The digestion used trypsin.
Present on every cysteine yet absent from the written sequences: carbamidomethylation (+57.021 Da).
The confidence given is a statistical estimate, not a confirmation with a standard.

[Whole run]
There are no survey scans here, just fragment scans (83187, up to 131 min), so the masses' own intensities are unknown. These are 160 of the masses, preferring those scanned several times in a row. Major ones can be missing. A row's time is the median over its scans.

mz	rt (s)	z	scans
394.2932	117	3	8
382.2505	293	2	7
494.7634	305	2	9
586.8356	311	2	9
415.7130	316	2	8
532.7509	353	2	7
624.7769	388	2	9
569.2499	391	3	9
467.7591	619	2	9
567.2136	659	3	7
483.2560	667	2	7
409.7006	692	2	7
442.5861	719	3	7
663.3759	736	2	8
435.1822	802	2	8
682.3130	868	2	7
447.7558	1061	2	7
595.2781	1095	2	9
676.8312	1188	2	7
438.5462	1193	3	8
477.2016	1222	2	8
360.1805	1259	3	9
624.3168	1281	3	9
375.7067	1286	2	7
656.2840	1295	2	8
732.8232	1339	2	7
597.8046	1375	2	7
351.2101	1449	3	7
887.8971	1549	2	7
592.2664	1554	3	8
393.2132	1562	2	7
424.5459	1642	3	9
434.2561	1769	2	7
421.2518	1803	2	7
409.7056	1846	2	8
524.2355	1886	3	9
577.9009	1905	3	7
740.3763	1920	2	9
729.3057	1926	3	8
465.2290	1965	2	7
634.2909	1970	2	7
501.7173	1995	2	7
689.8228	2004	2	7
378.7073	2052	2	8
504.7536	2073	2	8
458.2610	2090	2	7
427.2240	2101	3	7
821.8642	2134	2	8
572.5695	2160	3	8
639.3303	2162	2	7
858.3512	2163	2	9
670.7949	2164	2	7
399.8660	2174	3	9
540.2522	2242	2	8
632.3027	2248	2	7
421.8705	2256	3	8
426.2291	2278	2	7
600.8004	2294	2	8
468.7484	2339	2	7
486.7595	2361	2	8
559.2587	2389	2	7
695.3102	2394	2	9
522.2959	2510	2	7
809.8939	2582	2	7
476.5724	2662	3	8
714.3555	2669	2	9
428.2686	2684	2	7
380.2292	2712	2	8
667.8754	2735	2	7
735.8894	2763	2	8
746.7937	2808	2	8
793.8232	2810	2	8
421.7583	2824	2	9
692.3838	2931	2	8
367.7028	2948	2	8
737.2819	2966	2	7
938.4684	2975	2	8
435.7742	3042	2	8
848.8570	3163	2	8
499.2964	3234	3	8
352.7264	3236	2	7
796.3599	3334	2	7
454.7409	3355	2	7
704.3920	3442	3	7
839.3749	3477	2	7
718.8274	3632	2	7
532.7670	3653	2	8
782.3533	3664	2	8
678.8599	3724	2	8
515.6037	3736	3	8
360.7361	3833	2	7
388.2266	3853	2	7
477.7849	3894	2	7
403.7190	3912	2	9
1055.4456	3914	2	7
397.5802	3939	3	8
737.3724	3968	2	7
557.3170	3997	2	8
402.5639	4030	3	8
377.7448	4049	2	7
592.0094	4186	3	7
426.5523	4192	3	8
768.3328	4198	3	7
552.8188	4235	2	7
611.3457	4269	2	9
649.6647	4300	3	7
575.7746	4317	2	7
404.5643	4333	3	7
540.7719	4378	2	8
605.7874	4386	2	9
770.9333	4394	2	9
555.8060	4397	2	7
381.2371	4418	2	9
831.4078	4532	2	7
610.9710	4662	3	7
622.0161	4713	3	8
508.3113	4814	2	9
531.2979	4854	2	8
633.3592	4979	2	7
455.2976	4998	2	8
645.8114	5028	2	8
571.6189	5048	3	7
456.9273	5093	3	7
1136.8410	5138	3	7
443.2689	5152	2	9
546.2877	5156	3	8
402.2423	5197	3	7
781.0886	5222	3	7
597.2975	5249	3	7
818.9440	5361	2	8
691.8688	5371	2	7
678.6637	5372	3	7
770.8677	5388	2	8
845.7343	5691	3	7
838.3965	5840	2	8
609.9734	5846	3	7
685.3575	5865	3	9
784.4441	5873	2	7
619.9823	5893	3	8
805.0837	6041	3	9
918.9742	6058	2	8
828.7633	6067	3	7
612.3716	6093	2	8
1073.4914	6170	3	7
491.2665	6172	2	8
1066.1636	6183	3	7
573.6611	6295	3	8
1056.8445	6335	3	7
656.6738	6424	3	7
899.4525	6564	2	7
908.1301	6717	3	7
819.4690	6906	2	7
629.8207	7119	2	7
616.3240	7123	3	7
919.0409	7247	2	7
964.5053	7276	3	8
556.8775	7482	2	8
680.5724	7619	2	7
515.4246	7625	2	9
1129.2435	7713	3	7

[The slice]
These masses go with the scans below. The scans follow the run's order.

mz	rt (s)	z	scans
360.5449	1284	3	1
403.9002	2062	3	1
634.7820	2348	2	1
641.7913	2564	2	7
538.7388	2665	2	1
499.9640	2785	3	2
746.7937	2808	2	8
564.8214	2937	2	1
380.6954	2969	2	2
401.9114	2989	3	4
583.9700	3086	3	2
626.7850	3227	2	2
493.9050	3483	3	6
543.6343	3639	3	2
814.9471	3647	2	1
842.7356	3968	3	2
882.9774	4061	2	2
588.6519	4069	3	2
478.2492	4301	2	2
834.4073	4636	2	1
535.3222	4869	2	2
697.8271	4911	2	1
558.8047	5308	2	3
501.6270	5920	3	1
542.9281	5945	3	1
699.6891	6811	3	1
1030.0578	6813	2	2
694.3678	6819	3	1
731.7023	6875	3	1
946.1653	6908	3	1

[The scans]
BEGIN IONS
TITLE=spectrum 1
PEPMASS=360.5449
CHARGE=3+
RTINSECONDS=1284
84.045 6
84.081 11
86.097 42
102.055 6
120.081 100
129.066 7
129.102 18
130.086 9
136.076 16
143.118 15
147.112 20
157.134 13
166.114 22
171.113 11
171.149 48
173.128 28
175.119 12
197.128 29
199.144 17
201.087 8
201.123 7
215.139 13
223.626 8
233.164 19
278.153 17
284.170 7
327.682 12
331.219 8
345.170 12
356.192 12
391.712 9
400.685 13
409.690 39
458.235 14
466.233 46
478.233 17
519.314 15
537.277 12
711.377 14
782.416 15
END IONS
Hits: {"VVVAGPVSSHK": 0.99}
Marked peaks:
84.08  immonium K-NH3
129.10  y1-H2O
130.09  y1-NH3
147.11  y1
171.15  a2
199.14  b2
284.17  y2
327.68  y6^2+
356.19  y7^2+
391.71  y8^2+
458.24  y4
711.38  y7
782.42  y8

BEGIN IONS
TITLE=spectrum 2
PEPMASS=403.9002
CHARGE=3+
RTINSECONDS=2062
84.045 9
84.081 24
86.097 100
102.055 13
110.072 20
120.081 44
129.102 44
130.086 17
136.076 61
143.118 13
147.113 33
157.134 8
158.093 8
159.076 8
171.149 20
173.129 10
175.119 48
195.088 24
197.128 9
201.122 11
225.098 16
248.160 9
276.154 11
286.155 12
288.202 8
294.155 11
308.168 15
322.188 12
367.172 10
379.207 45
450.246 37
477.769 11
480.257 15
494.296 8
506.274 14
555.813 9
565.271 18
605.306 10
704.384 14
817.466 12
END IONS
Hits: no confident match

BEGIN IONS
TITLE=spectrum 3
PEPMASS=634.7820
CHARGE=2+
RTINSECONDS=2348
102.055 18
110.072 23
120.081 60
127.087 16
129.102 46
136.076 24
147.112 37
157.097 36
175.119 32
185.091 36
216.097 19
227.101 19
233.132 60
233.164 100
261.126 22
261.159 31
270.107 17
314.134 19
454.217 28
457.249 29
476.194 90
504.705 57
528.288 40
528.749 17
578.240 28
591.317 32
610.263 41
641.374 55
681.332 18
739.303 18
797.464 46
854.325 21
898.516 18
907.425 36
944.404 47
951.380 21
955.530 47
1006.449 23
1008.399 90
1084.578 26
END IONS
Hits: {"IFGPDESM[Oxidation]SNR": 0.99}
Marked peaks:
102.06  immonium E
120.08  immonium F
175.12  y1
233.16  a2
261.16  b2
270.11  int(GPD)
476.19  y8^2+
504.71  y9^2+
578.24  y10^2+
610.26  y5
739.30  y6
854.33  y7
944.40  y9-CH4SO
951.38  y8
1008.40  y9

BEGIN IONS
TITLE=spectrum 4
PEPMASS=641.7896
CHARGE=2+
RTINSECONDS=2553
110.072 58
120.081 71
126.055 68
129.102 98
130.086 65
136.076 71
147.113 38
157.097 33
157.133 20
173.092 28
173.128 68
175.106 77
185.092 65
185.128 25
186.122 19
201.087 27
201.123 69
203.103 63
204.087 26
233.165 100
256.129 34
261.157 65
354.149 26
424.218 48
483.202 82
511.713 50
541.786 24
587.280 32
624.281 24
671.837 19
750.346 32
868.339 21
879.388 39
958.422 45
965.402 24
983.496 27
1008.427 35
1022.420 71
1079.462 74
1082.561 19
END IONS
Hits: {"IFGPD[Methyl]ESM[Oxidation]SNR": 0.15, "IFGPDESM[Oxidation]SNR[Methyl]": 0.10, "IFGPDE[Methyl]SM[Oxidation]SNR": 0.10, "another sequence or form": 0.65}
Localization is not certain.
Marked peaks, taking the likeliest candidate:
120.08  immonium F
233.17  a2
261.16  b2
483.20  y8^2+
511.71  y9^2+
868.34  y7
958.42  y9-CH4SO
965.40  y8
1022.42  y9

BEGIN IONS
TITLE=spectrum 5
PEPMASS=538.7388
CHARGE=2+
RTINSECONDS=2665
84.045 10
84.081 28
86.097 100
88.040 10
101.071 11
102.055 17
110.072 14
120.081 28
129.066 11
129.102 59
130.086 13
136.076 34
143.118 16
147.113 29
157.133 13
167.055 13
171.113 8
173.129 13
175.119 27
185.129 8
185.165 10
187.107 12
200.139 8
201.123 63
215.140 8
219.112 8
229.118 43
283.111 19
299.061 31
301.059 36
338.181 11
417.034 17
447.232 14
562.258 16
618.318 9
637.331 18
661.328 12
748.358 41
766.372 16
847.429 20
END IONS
Hits: {"M[Oxidation]YEGIEYR": 0.99}
Marked peaks:
84.05  immonium E-H2O
86.10  immonium L/I
102.06  immonium E
136.08  immonium Y
175.12  y1
283.11  a2
338.18  y2
637.33  y5
748.36  y6-H2O
766.37  y6

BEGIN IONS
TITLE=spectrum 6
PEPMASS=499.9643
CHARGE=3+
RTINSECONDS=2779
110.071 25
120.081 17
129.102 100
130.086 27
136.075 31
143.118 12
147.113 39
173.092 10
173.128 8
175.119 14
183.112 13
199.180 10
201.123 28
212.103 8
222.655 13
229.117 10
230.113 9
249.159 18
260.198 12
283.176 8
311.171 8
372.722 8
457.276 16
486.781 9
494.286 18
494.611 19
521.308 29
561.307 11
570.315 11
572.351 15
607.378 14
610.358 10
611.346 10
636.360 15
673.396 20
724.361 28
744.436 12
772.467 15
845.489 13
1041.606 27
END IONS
Hits: {"KAGTVPVTHFTVIK": 0.99}
Marked peaks:
110.07  immonium H
120.08  b3-H2O^2+
129.10  y1-H2O
130.09  y1-NH3
147.11  y1
173.13  int(TV-CO)
183.11  b2-NH3
201.12  int(TV)
212.10  int(AGT-H2O)
230.11  int(AGT)
260.20  y2
372.72  y6^2+
457.28  b5
494.29  p-NH3^3+
521.31  y9^2+
561.31  b11-H2O^2+
570.32  b11^2+
607.38  y5
636.36  b7-NH3
744.44  y6
845.49  y7
1041.61  y9

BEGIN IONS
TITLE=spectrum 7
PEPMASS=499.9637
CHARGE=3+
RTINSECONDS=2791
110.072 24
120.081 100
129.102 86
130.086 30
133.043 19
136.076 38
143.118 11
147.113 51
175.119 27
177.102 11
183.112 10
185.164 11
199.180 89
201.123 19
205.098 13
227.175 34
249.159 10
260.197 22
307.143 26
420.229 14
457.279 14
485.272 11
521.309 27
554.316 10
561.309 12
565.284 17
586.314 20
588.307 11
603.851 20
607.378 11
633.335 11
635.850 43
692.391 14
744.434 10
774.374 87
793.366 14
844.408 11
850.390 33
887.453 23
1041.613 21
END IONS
Same precursor as scan 6 and at about the same time. Shared peaks include that scan's b5, y1, y2, y5, y6, y9 and y9^2+.
Hits: {"KAGTVPVTHFTVIK": 0.90}
Marked peaks:
110.07  immonium H
120.08  b3-H2O^2+
129.10  y1-H2O
130.09  y1-NH3
147.11  y1
183.11  b2-NH3
260.20  y2
457.28  b5
521.31  y9^2+
561.31  b11-H2O^2+
607.38  y5
744.43  y6
1041.61  y9

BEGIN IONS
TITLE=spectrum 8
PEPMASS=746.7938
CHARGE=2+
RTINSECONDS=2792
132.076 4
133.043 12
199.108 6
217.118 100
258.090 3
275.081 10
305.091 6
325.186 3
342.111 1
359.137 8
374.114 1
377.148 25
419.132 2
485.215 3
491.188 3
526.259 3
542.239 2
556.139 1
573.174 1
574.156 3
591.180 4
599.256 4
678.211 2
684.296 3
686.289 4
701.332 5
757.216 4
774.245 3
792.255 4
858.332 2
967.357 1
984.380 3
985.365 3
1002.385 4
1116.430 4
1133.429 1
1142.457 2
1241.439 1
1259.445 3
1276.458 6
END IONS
Hits: {"SGCNGDSGGPLNCPT": 0.99}
Marked peaks:
133.04  immonium C(cam)
199.11  y2-H2O
217.12  y2
258.09  int(CP)
275.08  int(CN)
305.09  b3
325.19  int(PLN)
359.14  y3-H2O
377.15  y3
419.13  b4
485.22  int(PLNC)
491.19  y4
573.17  b6-H2O
574.16  b6-NH3
591.18  b6
678.21  b7
684.30  y6-NH3
701.33  y6
774.25  b9-H2O
792.26  b9
984.38  b11-H2O
985.37  b11-NH3
1002.39  b11
1116.43  b12
1259.45  b13-NH3
1276.46  b13

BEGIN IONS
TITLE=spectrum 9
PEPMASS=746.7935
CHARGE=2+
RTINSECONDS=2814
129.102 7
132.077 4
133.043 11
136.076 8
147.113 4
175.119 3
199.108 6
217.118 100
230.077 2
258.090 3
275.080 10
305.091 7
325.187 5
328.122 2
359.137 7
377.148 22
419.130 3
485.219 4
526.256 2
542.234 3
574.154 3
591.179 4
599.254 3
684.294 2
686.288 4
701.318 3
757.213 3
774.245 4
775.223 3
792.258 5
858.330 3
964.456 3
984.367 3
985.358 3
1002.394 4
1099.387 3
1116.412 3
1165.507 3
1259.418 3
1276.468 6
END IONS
Same precursor as scan 8 and at about the same time. Recurring here: scan 8's b3, b4, b6, b9, b11, b13, y2 and y3.
Hits: {"SGCNGDSGGPLNCPT": 0.99}
Marked peaks:
133.04  immonium C(cam)
199.11  y2-H2O
217.12  y2
258.09  int(CP)
275.08  int(CN)
305.09  b3
325.19  int(PLN)
359.14  y3-H2O
377.15  y3
419.13  b4
485.22  int(PLNC)
574.15  b6-NH3
591.18  b6
684.29  y6-NH3
774.25  b9-H2O
775.22  b9-NH3
792.26  b9
985.36  b11-NH3
1002.39  b11
1276.47  b13

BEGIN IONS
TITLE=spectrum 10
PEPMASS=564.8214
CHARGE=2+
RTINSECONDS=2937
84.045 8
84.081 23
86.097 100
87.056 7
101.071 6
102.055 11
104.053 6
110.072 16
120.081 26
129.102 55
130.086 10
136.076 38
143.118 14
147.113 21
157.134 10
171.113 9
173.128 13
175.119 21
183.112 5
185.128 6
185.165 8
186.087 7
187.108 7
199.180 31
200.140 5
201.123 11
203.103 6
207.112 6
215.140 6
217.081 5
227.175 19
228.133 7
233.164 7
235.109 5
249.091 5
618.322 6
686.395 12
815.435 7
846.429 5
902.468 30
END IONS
Hits: {"ILSEGGVAAGVR": 0.90}
Marked peaks:
84.05  immonium E-H2O
86.10  immonium L/I
102.06  immonium E
175.12  y1
199.18  a2
227.18  b2
228.13  int(GVA)
686.40  y8
815.44  y9
902.47  y10

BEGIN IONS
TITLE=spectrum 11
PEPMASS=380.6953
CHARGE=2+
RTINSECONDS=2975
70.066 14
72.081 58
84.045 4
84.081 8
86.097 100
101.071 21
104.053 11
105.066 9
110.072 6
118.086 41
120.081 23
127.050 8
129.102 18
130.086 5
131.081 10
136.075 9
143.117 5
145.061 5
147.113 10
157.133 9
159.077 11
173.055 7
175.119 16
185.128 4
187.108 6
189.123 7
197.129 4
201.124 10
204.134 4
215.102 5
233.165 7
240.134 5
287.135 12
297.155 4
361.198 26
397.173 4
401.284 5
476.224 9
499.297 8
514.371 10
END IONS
Hits: {"SAQLGDAV": 0.55, "another sequence or form": 0.45}
Marked peaks:
72.08  immonium V
84.05  immonium Q-NH3
86.10  immonium L/I
101.07  immonium Q
118.09  y1
131.08  a2
145.06  int(GD-CO)
159.08  b2
173.06  int(GD)
189.12  y2
287.14  b3

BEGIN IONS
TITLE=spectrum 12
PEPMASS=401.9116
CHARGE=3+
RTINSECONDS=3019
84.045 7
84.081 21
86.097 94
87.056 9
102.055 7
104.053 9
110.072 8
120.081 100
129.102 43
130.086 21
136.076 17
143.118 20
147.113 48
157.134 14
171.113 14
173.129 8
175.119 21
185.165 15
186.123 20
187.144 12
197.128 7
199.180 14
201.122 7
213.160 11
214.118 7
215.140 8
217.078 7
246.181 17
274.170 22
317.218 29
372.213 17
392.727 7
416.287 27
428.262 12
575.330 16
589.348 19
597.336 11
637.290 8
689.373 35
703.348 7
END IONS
Hits: {"LRGTFNVVAVK": 0.50, "IRGTFNVVAVK": 0.50}
I/L variants: identical fragment masses.
Marked peaks, taking the likeliest candidate:
84.08  immonium K-NH3
86.10  immonium L/I
87.06  immonium N
120.08  immonium F
129.10  y1-H2O
130.09  y1-NH3
143.12  int(VA-CO)
147.11  y1
171.11  int(VA)
186.12  int(NV-CO)
214.12  int(NV)
246.18  y2
317.22  y3
416.29  y4
428.26  b4
575.33  b5
689.37  b6

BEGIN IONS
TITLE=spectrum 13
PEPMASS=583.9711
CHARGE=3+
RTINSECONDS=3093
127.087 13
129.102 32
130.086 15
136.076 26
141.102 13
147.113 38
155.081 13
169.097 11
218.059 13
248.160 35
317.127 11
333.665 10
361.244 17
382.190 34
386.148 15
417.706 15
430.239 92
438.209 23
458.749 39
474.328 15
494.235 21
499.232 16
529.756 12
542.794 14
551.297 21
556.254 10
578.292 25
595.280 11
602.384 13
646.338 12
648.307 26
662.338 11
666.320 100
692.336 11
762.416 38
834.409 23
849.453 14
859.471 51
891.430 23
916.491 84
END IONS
Hits: {"ATHQLDPAGPCQIITK": 0.99}
Marked peaks:
129.10  y1-H2O
130.09  y1-NH3
141.10  int(PA-CO)
147.11  y1
155.08  b2-H2O
169.10  int(PA)
248.16  y2
333.67  b6^2+
361.24  y3
382.19  b7^2+
386.15  int(PCQ)
417.71  b8^2+
430.24  y7^2+
438.21  b4
458.75  y8^2+
474.33  y4
494.24  int(HQLD)
499.23  int(PCQI)
542.79  y10^2+
551.30  b5
578.29  p-NH3^3+
602.38  y5
648.31  b6-H2O
666.32  b6
762.42  y6
834.41  b8
859.47  y7
891.43  b9
916.49  y8

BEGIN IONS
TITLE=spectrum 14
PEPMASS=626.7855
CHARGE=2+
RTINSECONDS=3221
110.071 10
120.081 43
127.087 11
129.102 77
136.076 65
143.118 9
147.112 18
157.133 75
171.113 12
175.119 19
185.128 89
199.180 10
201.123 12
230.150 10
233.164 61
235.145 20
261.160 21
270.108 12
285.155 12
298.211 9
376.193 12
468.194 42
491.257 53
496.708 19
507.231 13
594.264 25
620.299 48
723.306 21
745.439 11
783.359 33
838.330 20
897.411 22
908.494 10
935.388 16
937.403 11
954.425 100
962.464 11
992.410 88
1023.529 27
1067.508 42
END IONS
Compared with scan 3, the neutral mass is about 15.99 Da lighter. The peaks in common include that scan's b2 and y1. Moved by the same mass, divided by the ion's charge: that scan's y5 to 594.26, y6 to 723.31, y7 to 838.33, y8 to 935.39, y8^2+ to 468.19.
Hits: {"IFGPDESMSNR": 0.99}
Marked peaks:
120.08  immonium F
175.12  y1
233.16  a2
261.16  b2
270.11  int(GPD)
376.19  y3
468.19  y8^2+
496.71  y9^2+
507.23  y4
594.26  y5
723.31  y6
838.33  y7
935.39  y8
992.41  y9

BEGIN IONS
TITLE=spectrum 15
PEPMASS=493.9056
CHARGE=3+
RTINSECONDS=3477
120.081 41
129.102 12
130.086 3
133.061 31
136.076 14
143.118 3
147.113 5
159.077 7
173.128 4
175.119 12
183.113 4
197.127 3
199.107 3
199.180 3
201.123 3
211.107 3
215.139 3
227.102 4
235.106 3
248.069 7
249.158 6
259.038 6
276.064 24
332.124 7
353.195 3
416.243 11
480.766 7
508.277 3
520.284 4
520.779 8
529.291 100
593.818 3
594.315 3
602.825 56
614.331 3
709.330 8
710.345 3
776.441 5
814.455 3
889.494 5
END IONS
Hits: {"DCFPESLSVNRR": 0.90}
Marked peaks:
120.08  immonium F
173.13  int(SL-CO)
175.12  y1
183.11  int(SL-H2O)
199.11  int(PE-CO)
201.12  int(SL)
227.10  int(PE)
248.07  a2
276.06  b2
353.20  y9^3+
416.24  y7^2+
480.77  y8^2+
520.28  y9-H2O^2+
520.78  y9-NH3^2+
529.29  y9^2+
593.82  y10-H2O^2+
594.32  y10-NH3^2+
602.83  y10^2+
614.33  y5-NH3
814.46  y7-NH3

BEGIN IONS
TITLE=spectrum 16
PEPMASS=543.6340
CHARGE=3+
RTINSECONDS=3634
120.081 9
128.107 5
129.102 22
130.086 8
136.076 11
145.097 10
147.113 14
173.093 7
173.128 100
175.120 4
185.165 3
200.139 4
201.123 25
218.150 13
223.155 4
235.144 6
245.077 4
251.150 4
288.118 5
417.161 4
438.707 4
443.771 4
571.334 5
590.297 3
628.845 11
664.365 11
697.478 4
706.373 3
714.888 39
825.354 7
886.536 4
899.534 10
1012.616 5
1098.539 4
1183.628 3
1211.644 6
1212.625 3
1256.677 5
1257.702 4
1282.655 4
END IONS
Hits: {"TVTADELSDRPLIAK": 0.99}
Marked peaks:
129.10  y1-H2O
130.09  y1-NH3
145.10  int(TA-CO)
147.11  y1
173.09  int(TA)
173.13  a2
200.14  y2-H2O
201.12  b2
218.15  y2
245.08  int(DE)
288.12  int(TAD)
417.16  int(TADE)
571.33  y10^2+
628.85  y11^2+
664.37  y12^2+
697.48  y6
706.37  b13^2+
714.89  y13^2+
899.53  y8
1012.62  y9
1256.68  y11

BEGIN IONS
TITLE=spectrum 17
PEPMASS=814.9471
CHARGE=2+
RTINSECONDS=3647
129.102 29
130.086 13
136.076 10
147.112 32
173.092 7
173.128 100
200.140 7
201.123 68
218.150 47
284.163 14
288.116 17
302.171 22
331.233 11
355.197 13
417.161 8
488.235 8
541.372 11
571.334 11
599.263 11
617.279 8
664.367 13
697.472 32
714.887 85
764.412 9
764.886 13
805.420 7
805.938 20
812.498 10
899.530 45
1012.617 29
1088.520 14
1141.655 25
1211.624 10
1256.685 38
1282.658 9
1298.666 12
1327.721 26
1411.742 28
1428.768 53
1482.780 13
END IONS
The same neutral mass as scan 16, in a different charge state and at about the same time. The peaks in common include that scan's y2, y6, y8, y9, y10^2+, y11, y12^2+ and y13^2+.
Hits: {"TVTADELSDRPLIAK": 0.99}
Marked peaks:
129.10  y1-H2O
130.09  y1-NH3
147.11  y1
173.09  int(TA)
173.13  a2
200.14  y2-H2O
201.12  b2
218.15  y2
284.16  b3-H2O
302.17  b3
331.23  y3
355.20  b4-H2O
417.16  int(TADE)
488.24  b5
541.37  y5
571.33  y10^2+
599.26  b6-H2O
617.28  b6
664.37  y12^2+
697.47  y6
714.89  y13^2+
805.94  p-H2O^2+
812.50  y7
899.53  y8
1012.62  y9
1088.52  b10
1141.66  y10
1256.69  y11
1298.67  b12
1327.72  y12
1411.74  b13
1428.77  y13
1482.78  b14

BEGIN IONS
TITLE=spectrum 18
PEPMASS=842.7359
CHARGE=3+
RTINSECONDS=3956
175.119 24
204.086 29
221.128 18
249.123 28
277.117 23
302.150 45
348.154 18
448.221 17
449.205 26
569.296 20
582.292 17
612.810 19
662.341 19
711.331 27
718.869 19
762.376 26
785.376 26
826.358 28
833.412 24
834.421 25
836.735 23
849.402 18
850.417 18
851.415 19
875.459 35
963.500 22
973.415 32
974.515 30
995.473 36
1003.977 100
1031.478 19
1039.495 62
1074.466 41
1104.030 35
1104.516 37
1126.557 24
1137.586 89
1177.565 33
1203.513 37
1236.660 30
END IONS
Hits: {"ATFEAPLRHNSVETFDEYNTGK": 0.99}
Marked peaks:
221.13  int(TF-CO)
249.12  int(TF)
277.12  int(FE)
302.15  b3-H2O
348.15  int(FEA)
449.21  b4
569.30  b10^2+
582.29  y5
612.81  b11^2+
662.34  b12^2+
711.33  y6
785.38  y20^3+
826.36  y7
836.74  p-H2O^3+
973.42  y8
995.47  y17-NH3^2+
1003.98  y17^2+
1039.50  y18^2+
1074.47  y9
1104.03  y19^2+
1137.59  b10
1177.57  y20^2+
1203.51  y10

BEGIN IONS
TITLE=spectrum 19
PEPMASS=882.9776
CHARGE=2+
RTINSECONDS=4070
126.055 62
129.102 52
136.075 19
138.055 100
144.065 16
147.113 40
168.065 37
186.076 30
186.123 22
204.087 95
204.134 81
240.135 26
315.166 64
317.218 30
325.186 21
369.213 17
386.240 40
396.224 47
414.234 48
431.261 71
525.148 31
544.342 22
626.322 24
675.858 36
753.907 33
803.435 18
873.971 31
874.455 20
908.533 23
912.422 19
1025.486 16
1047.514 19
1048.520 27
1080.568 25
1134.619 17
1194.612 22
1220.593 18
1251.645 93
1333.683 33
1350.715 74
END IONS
Hits: {"ASVGVVGNGDHNLINIGK picked at isotope +1": 0.99}
Marked peaks:
129.10  y1-H2O
147.11  y1
186.12  y2-H2O
204.13  y2
240.14  b3-H2O
315.17  b4
317.22  y3
386.24  a5
396.22  b5-H2O
414.23  b5
431.26  y4
544.34  y5
626.32  y12^2+
675.86  y13^2+
753.91  y15^2+
803.44  y16^2+
873.97  p-NH3^2+
908.53  y8
1080.57  y10
1194.61  y11
1220.59  b13
1251.65  y12
1333.68  b14
1350.72  y13

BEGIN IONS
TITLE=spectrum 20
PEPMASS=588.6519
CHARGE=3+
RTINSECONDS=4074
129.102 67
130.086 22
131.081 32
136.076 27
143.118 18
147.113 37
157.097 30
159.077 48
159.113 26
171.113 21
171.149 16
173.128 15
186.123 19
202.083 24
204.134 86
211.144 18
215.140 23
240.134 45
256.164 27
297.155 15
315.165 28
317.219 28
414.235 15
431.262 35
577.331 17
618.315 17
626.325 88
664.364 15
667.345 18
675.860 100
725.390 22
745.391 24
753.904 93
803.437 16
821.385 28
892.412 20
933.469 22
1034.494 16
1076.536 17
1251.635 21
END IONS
Hits: {"ASVGVVGNGDHNLINIGK": 0.99}
Marked peaks:
129.10  y1-H2O
130.09  y1-NH3
131.08  a2
143.12  int(IG-CO)
147.11  y1
157.10  int(VG)
159.08  b2
159.11  y3^2+
171.11  int(IG)
186.12  y2-H2O
204.13  y2
240.13  b3-H2O
256.16  int(VGV)
297.16  b4-H2O
315.17  b4
317.22  y3
414.24  b5
431.26  y4
626.33  y12^2+
667.35  b14^2+
675.86  y13^2+
725.39  y14^2+
745.39  y15-NH3^2+
753.90  y15^2+
803.44  y16^2+
1251.64  y12

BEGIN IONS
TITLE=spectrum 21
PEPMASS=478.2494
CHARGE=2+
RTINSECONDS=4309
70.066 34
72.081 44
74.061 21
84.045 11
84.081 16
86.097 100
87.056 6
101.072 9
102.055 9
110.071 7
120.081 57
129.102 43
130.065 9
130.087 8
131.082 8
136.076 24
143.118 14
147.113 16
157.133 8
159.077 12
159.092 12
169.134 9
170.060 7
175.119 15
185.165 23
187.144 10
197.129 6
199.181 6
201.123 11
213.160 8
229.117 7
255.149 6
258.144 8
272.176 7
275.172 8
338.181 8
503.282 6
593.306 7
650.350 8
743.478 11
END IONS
Hits: {"TGFFLDQK": 0.99}
Marked peaks:
74.06  a1
84.05  immonium Q-NH3
84.08  immonium K-NH3
86.10  immonium L/I
101.07  immonium Q
120.08  immonium F
129.10  y1-H2O
130.09  y1-NH3
131.08  a2
147.11  y1
159.08  b2
258.14  y2-NH3
275.17  y2
503.28  y4
650.35  y5

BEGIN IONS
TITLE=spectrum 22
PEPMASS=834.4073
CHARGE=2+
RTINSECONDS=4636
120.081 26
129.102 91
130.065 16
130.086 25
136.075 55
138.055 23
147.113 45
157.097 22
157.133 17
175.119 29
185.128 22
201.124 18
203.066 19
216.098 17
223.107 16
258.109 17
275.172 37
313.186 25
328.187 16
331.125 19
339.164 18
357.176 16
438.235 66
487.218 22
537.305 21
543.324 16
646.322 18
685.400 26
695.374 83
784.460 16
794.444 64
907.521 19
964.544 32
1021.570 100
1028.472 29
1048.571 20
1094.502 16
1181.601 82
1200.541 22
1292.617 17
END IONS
Hits: {"GVSDQCGGLVSAVYGAK": 0.99}
Marked peaks:
129.10  a2
130.09  y1-NH3
136.08  immonium Y
147.11  y1
157.10  b2
201.12  y2-NH3
203.07  int(SD)
275.17  y3
331.13  int(SDQ)
438.24  y4
487.22  b5
537.31  y5
646.32  y13-H2O^2+
695.37  y7
794.44  y8
907.52  y9
964.54  y10
1021.57  y11
1181.60  y12
1292.62  y13-NH3

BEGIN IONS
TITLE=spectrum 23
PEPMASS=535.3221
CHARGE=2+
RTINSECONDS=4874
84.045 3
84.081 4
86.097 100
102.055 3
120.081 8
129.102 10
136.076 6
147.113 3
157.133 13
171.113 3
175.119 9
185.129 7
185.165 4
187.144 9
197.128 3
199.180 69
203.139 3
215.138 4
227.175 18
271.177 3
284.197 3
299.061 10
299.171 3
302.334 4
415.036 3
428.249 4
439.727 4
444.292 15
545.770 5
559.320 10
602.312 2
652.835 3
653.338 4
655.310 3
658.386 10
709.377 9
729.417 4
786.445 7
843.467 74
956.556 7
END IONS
Hits: {"LLGGAVDGLVR": 0.99}
Marked peaks:
86.10  immonium L/I
171.11  int(LG)
175.12  y1
199.18  a2
227.18  b2
284.20  b3
299.17  int(LGGA)
444.29  y4
559.32  y5
658.39  y6
786.45  y8
843.47  y9
956.56  y10

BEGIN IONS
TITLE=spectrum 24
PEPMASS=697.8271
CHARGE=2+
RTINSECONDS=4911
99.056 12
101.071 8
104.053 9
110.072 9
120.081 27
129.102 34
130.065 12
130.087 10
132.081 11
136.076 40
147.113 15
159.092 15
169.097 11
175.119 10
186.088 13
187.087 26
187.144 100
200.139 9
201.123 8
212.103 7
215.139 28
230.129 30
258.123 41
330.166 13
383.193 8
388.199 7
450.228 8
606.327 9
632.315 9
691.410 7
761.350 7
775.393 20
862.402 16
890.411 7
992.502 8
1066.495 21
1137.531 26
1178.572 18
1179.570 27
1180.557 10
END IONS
Hits: {"AWAGFTEGNWQK": 0.99}
Marked peaks:
101.07  immonium Q
120.08  immonium F
129.10  y1-H2O
130.09  y1-NH3
147.11  y1
159.09  immonium W
230.13  a2
258.12  b2
632.32  y5
761.35  y6
862.40  y7
1066.50  y9
1137.53  y10

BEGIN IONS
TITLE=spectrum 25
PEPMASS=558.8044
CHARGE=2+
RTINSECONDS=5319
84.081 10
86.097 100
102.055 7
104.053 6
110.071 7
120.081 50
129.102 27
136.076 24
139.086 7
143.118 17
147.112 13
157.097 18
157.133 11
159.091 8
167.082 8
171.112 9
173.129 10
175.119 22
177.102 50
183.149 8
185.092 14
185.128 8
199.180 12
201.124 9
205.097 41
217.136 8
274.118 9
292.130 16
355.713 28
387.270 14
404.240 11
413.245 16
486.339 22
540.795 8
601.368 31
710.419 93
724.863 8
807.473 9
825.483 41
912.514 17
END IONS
Hits: {"GLGWEIISNK": 0.60, "another sequence or form": 0.40}
Marked peaks:
84.08  immonium K-NH3
86.10  immonium L/I
102.06  immonium E
129.10  y1-H2O
143.12  a2
147.11  y1
159.09  immonium W
171.11  b2

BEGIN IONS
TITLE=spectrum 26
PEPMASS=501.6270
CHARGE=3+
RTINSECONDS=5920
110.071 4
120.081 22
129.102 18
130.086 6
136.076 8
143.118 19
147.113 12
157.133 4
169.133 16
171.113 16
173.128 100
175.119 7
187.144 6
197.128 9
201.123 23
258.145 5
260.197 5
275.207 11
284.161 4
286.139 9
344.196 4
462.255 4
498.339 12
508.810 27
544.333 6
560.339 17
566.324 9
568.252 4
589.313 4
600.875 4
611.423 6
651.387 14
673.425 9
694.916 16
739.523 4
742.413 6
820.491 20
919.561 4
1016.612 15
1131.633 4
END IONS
Hits: {"ALGLEPTFLGIDKK picked at isotope +1": 0.90}
Marked peaks:
120.08  immonium F
129.10  y1-H2O
130.09  y1-NH3
147.11  y1
157.13  a2
275.21  y2
286.14  int(GID)
560.34  y5
673.43  y6
820.49  y7

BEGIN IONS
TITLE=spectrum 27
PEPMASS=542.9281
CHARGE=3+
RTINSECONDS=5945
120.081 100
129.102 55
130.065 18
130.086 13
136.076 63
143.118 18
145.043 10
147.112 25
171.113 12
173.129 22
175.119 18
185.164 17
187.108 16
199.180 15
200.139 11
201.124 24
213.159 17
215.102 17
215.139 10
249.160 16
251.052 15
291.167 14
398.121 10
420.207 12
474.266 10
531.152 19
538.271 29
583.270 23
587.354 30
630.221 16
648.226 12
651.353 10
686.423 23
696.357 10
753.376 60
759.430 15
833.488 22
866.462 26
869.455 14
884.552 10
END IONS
Hits: {"ESGCN[Deamidated]VIIGLYEGSK": 0.95}
Marked peaks:
129.10  y1-H2O
130.09  y1-NH3
136.08  immonium Y
147.11  y1
291.17  y3
420.21  y4
531.15  b5-H2O
583.27  y5
630.22  b6-H2O
648.23  b6
696.36  y6
753.38  y7
866.46  y8

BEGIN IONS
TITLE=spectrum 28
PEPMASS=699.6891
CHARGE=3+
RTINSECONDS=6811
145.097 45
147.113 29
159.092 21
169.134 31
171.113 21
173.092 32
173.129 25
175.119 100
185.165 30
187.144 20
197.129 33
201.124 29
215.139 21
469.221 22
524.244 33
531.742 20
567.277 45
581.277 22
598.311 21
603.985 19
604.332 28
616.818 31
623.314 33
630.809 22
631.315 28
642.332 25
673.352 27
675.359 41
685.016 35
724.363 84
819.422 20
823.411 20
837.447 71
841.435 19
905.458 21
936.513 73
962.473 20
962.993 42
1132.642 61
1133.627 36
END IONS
Hits: {"TADQGDLIIPVVITVYADR + a calcium ion in place of two protons (+37.947 Da) (site open)": 0.90}
Marked peaks:
145.10  a2
169.13  int(PV-CO)
173.09  b2
173.13  int(TV-CO)
175.12  y1
187.14  int(IT-CO)
197.13  int(PV)
201.12  int(TV)
215.14  int(IT)
524.24  y4
603.99  y16^3+
623.31  y5
642.33  y17^3+
724.36  y6
837.45  y7
841.44  y15^2+
936.51  y8
962.99  y17^2+
1132.64  y10

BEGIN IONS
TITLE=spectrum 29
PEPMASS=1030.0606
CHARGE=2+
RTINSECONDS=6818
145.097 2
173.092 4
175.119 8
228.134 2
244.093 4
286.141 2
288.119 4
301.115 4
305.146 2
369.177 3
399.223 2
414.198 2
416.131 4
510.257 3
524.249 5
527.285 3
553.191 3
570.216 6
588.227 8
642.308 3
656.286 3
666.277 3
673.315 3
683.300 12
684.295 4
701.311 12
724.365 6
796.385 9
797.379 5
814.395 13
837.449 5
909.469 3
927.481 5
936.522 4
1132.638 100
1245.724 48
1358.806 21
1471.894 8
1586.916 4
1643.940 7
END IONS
Relative to scan 28, the neutral mass is about 37.94 Da lighter. Shared peaks include that scan's b2, y1, y4, y6, y7, y8 and y10.
Hits: {"TADQGDLIIPVVITVYADR": 0.99}
Marked peaks:
145.10  a2
173.09  b2
175.12  y1
244.09  int(DQ)
286.14  int(GDL)
288.12  b3
301.12  int(DQG)
399.22  int(GDLI)
414.20  int(QGDL)
524.25  y4
570.22  b6-H2O
588.23  b6
673.32  a7
683.30  b7-H2O
701.31  b7
724.37  y6
796.39  b8-H2O
814.40  b8
837.45  y7
909.47  b9-H2O
927.48  b9
936.52  y8
1132.64  y10
1245.72  y11
1358.81  y12
1471.89  y13
1586.92  y14
1643.94  y15

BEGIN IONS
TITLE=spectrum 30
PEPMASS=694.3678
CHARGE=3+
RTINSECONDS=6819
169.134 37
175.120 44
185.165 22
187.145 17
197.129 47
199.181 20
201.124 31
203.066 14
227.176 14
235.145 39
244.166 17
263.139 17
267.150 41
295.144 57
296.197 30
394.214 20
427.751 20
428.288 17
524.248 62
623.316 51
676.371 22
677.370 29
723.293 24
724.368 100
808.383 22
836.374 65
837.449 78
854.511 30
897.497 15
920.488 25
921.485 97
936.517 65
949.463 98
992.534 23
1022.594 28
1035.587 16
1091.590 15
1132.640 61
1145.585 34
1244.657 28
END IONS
Against scan 29, this peptide measures about 21.97 Da heavier. The peaks in common include scan 29's y1, y4, y6, y7, y8 and y10. Moved by the same mass: that scan's b7 to 723.29, b8 to 836.37, b9 to 949.46.
Hits: {"TADQGDLIIPVVITVYADR + a sodium ion in place of a proton (+21.982 Da) (site open)": 0.90}
Marked peaks:
169.13  int(PV-CO)
175.12  y1
197.13  int(PV)
199.18  int(LI-CO)
201.12  int(TV)
227.18  int(LI)
235.15  int(VY-CO)
263.14  int(VY)
296.20  int(PVV)
524.25  y4
623.32  y5
723.29  b7
724.37  y6
808.38  a8
836.37  b8
837.45  y7
897.50  y16^2+
936.52  y8
949.46  b9
1035.59  y9
1132.64  y10
1145.59  b11
1244.66  b12

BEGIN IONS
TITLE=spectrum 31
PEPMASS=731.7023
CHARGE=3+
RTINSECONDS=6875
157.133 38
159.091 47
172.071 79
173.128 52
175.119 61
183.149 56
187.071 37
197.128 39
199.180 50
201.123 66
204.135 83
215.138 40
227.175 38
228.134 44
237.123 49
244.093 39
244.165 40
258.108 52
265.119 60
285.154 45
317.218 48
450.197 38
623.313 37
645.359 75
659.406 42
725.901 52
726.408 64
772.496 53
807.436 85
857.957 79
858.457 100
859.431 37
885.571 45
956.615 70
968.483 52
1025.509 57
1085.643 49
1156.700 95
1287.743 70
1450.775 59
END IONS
Hits: {"AADGYTYYMAEALLDKVLGK picked at isotope +1": 0.99}
Marked peaks:
187.07  int(AD)
199.18  int(LL-CO)
204.14  y2
227.18  int(LL)
237.12  int(YT-CO)
244.09  int(ADG)
258.11  b3
265.12  int(YT)
317.22  y3
659.41  y6
725.90  y13^2+
726.41  y13^2+ 13C
772.50  y7
807.44  y14^2+
857.96  y15^2+
858.46  y15^2+ 13C
885.57  y8
956.62  y9
1025.51  y18^2+
1085.64  y10
1156.70  y11
1287.74  y12
1450.78  y13

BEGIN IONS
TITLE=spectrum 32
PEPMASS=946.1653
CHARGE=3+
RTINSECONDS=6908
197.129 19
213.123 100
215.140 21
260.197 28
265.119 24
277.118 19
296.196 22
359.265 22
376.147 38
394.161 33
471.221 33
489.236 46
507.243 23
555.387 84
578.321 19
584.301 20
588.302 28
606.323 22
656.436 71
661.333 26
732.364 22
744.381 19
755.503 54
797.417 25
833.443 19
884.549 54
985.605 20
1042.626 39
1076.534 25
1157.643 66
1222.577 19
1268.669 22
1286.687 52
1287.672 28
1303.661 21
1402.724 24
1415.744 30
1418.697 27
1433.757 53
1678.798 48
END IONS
Hits: {"EYTLVNLDQLNVFEDGTEVTPVVLK picked at isotope +1": 0.99}
Marked peaks:
197.13  int(PV)
215.14  int(TL)
260.20  y2
265.12  a2
277.12  int(FE)
296.20  int(PVV)
359.27  y3
376.15  b3-H2O
394.16  b3
471.22  int(NLDQ)
489.24  b4-H2O
507.24  b4
555.39  y5
588.30  b5-H2O
656.44  y6
755.50  y7
833.44  b7
884.55  y8
985.61  y9
1042.63  y10
1076.53  b9
1157.64  y11
1268.67  y12-H2O
1286.69  y12
1303.66  b11
1402.72  b12
1415.74  y13-H2O
1433.76  y13

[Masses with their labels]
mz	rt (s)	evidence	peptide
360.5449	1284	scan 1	VVVAGPVSSHK
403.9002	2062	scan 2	unlabelled
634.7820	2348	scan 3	IFGPDESM[Oxidation]SNR
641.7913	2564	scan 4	IFGPD[Methyl]ESM[Oxidation]SNR (only a guess)
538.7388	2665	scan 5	M[Oxidation]YEGIEYR
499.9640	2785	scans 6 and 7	KAGTVPVTHFTVIK
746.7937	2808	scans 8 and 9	SGCNGDSGGPLNCPT
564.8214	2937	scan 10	ILSEGGVAAGVR
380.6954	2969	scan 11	SAQLGDAV (uncertain)
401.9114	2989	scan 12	LRGTFNVVAVK (I or L uncertain)
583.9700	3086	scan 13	ATHQLDPAGPCQIITK
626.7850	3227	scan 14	IFGPDESMSNR
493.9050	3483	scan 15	DCFPESLSVNRR
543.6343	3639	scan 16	TVTADELSDRPLIAK
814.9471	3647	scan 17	TVTADELSDRPLIAK
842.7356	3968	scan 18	ATFEAPLRHNSVETFDEYNTGK
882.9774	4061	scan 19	ASVGVVGNGDHNLINIGK picked at isotope +1
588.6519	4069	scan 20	ASVGVVGNGDHNLINIGK
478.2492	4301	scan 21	TGFFLDQK
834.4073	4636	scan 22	GVSDQCGGLVSAVYGAK
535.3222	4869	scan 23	LLGGAVDGLVR
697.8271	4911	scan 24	AWAGFTEGNWQK
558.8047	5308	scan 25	GLGWEIISNK (uncertain)
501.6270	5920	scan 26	ALGLEPTFLGIDKK picked at isotope +1
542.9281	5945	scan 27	ESGCN[Deamidated]VIIGLYEGSK
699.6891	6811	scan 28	TADQGDLIIPVVITVYADR and a calcium ion in place of two protons (+37.947 Da), position not fixed by the fragments
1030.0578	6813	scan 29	TADQGDLIIPVVITVYADR
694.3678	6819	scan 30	TADQGDLIIPVVITVYADR with a sodium ion in place of a proton (+21.982 Da) (unlocalised)
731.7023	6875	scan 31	AADGYTYYMAEALLDKVLGK picked at isotope +1
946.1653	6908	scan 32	EYTLVNLDQLNVFEDGTEVTPVVLK picked at isotope +1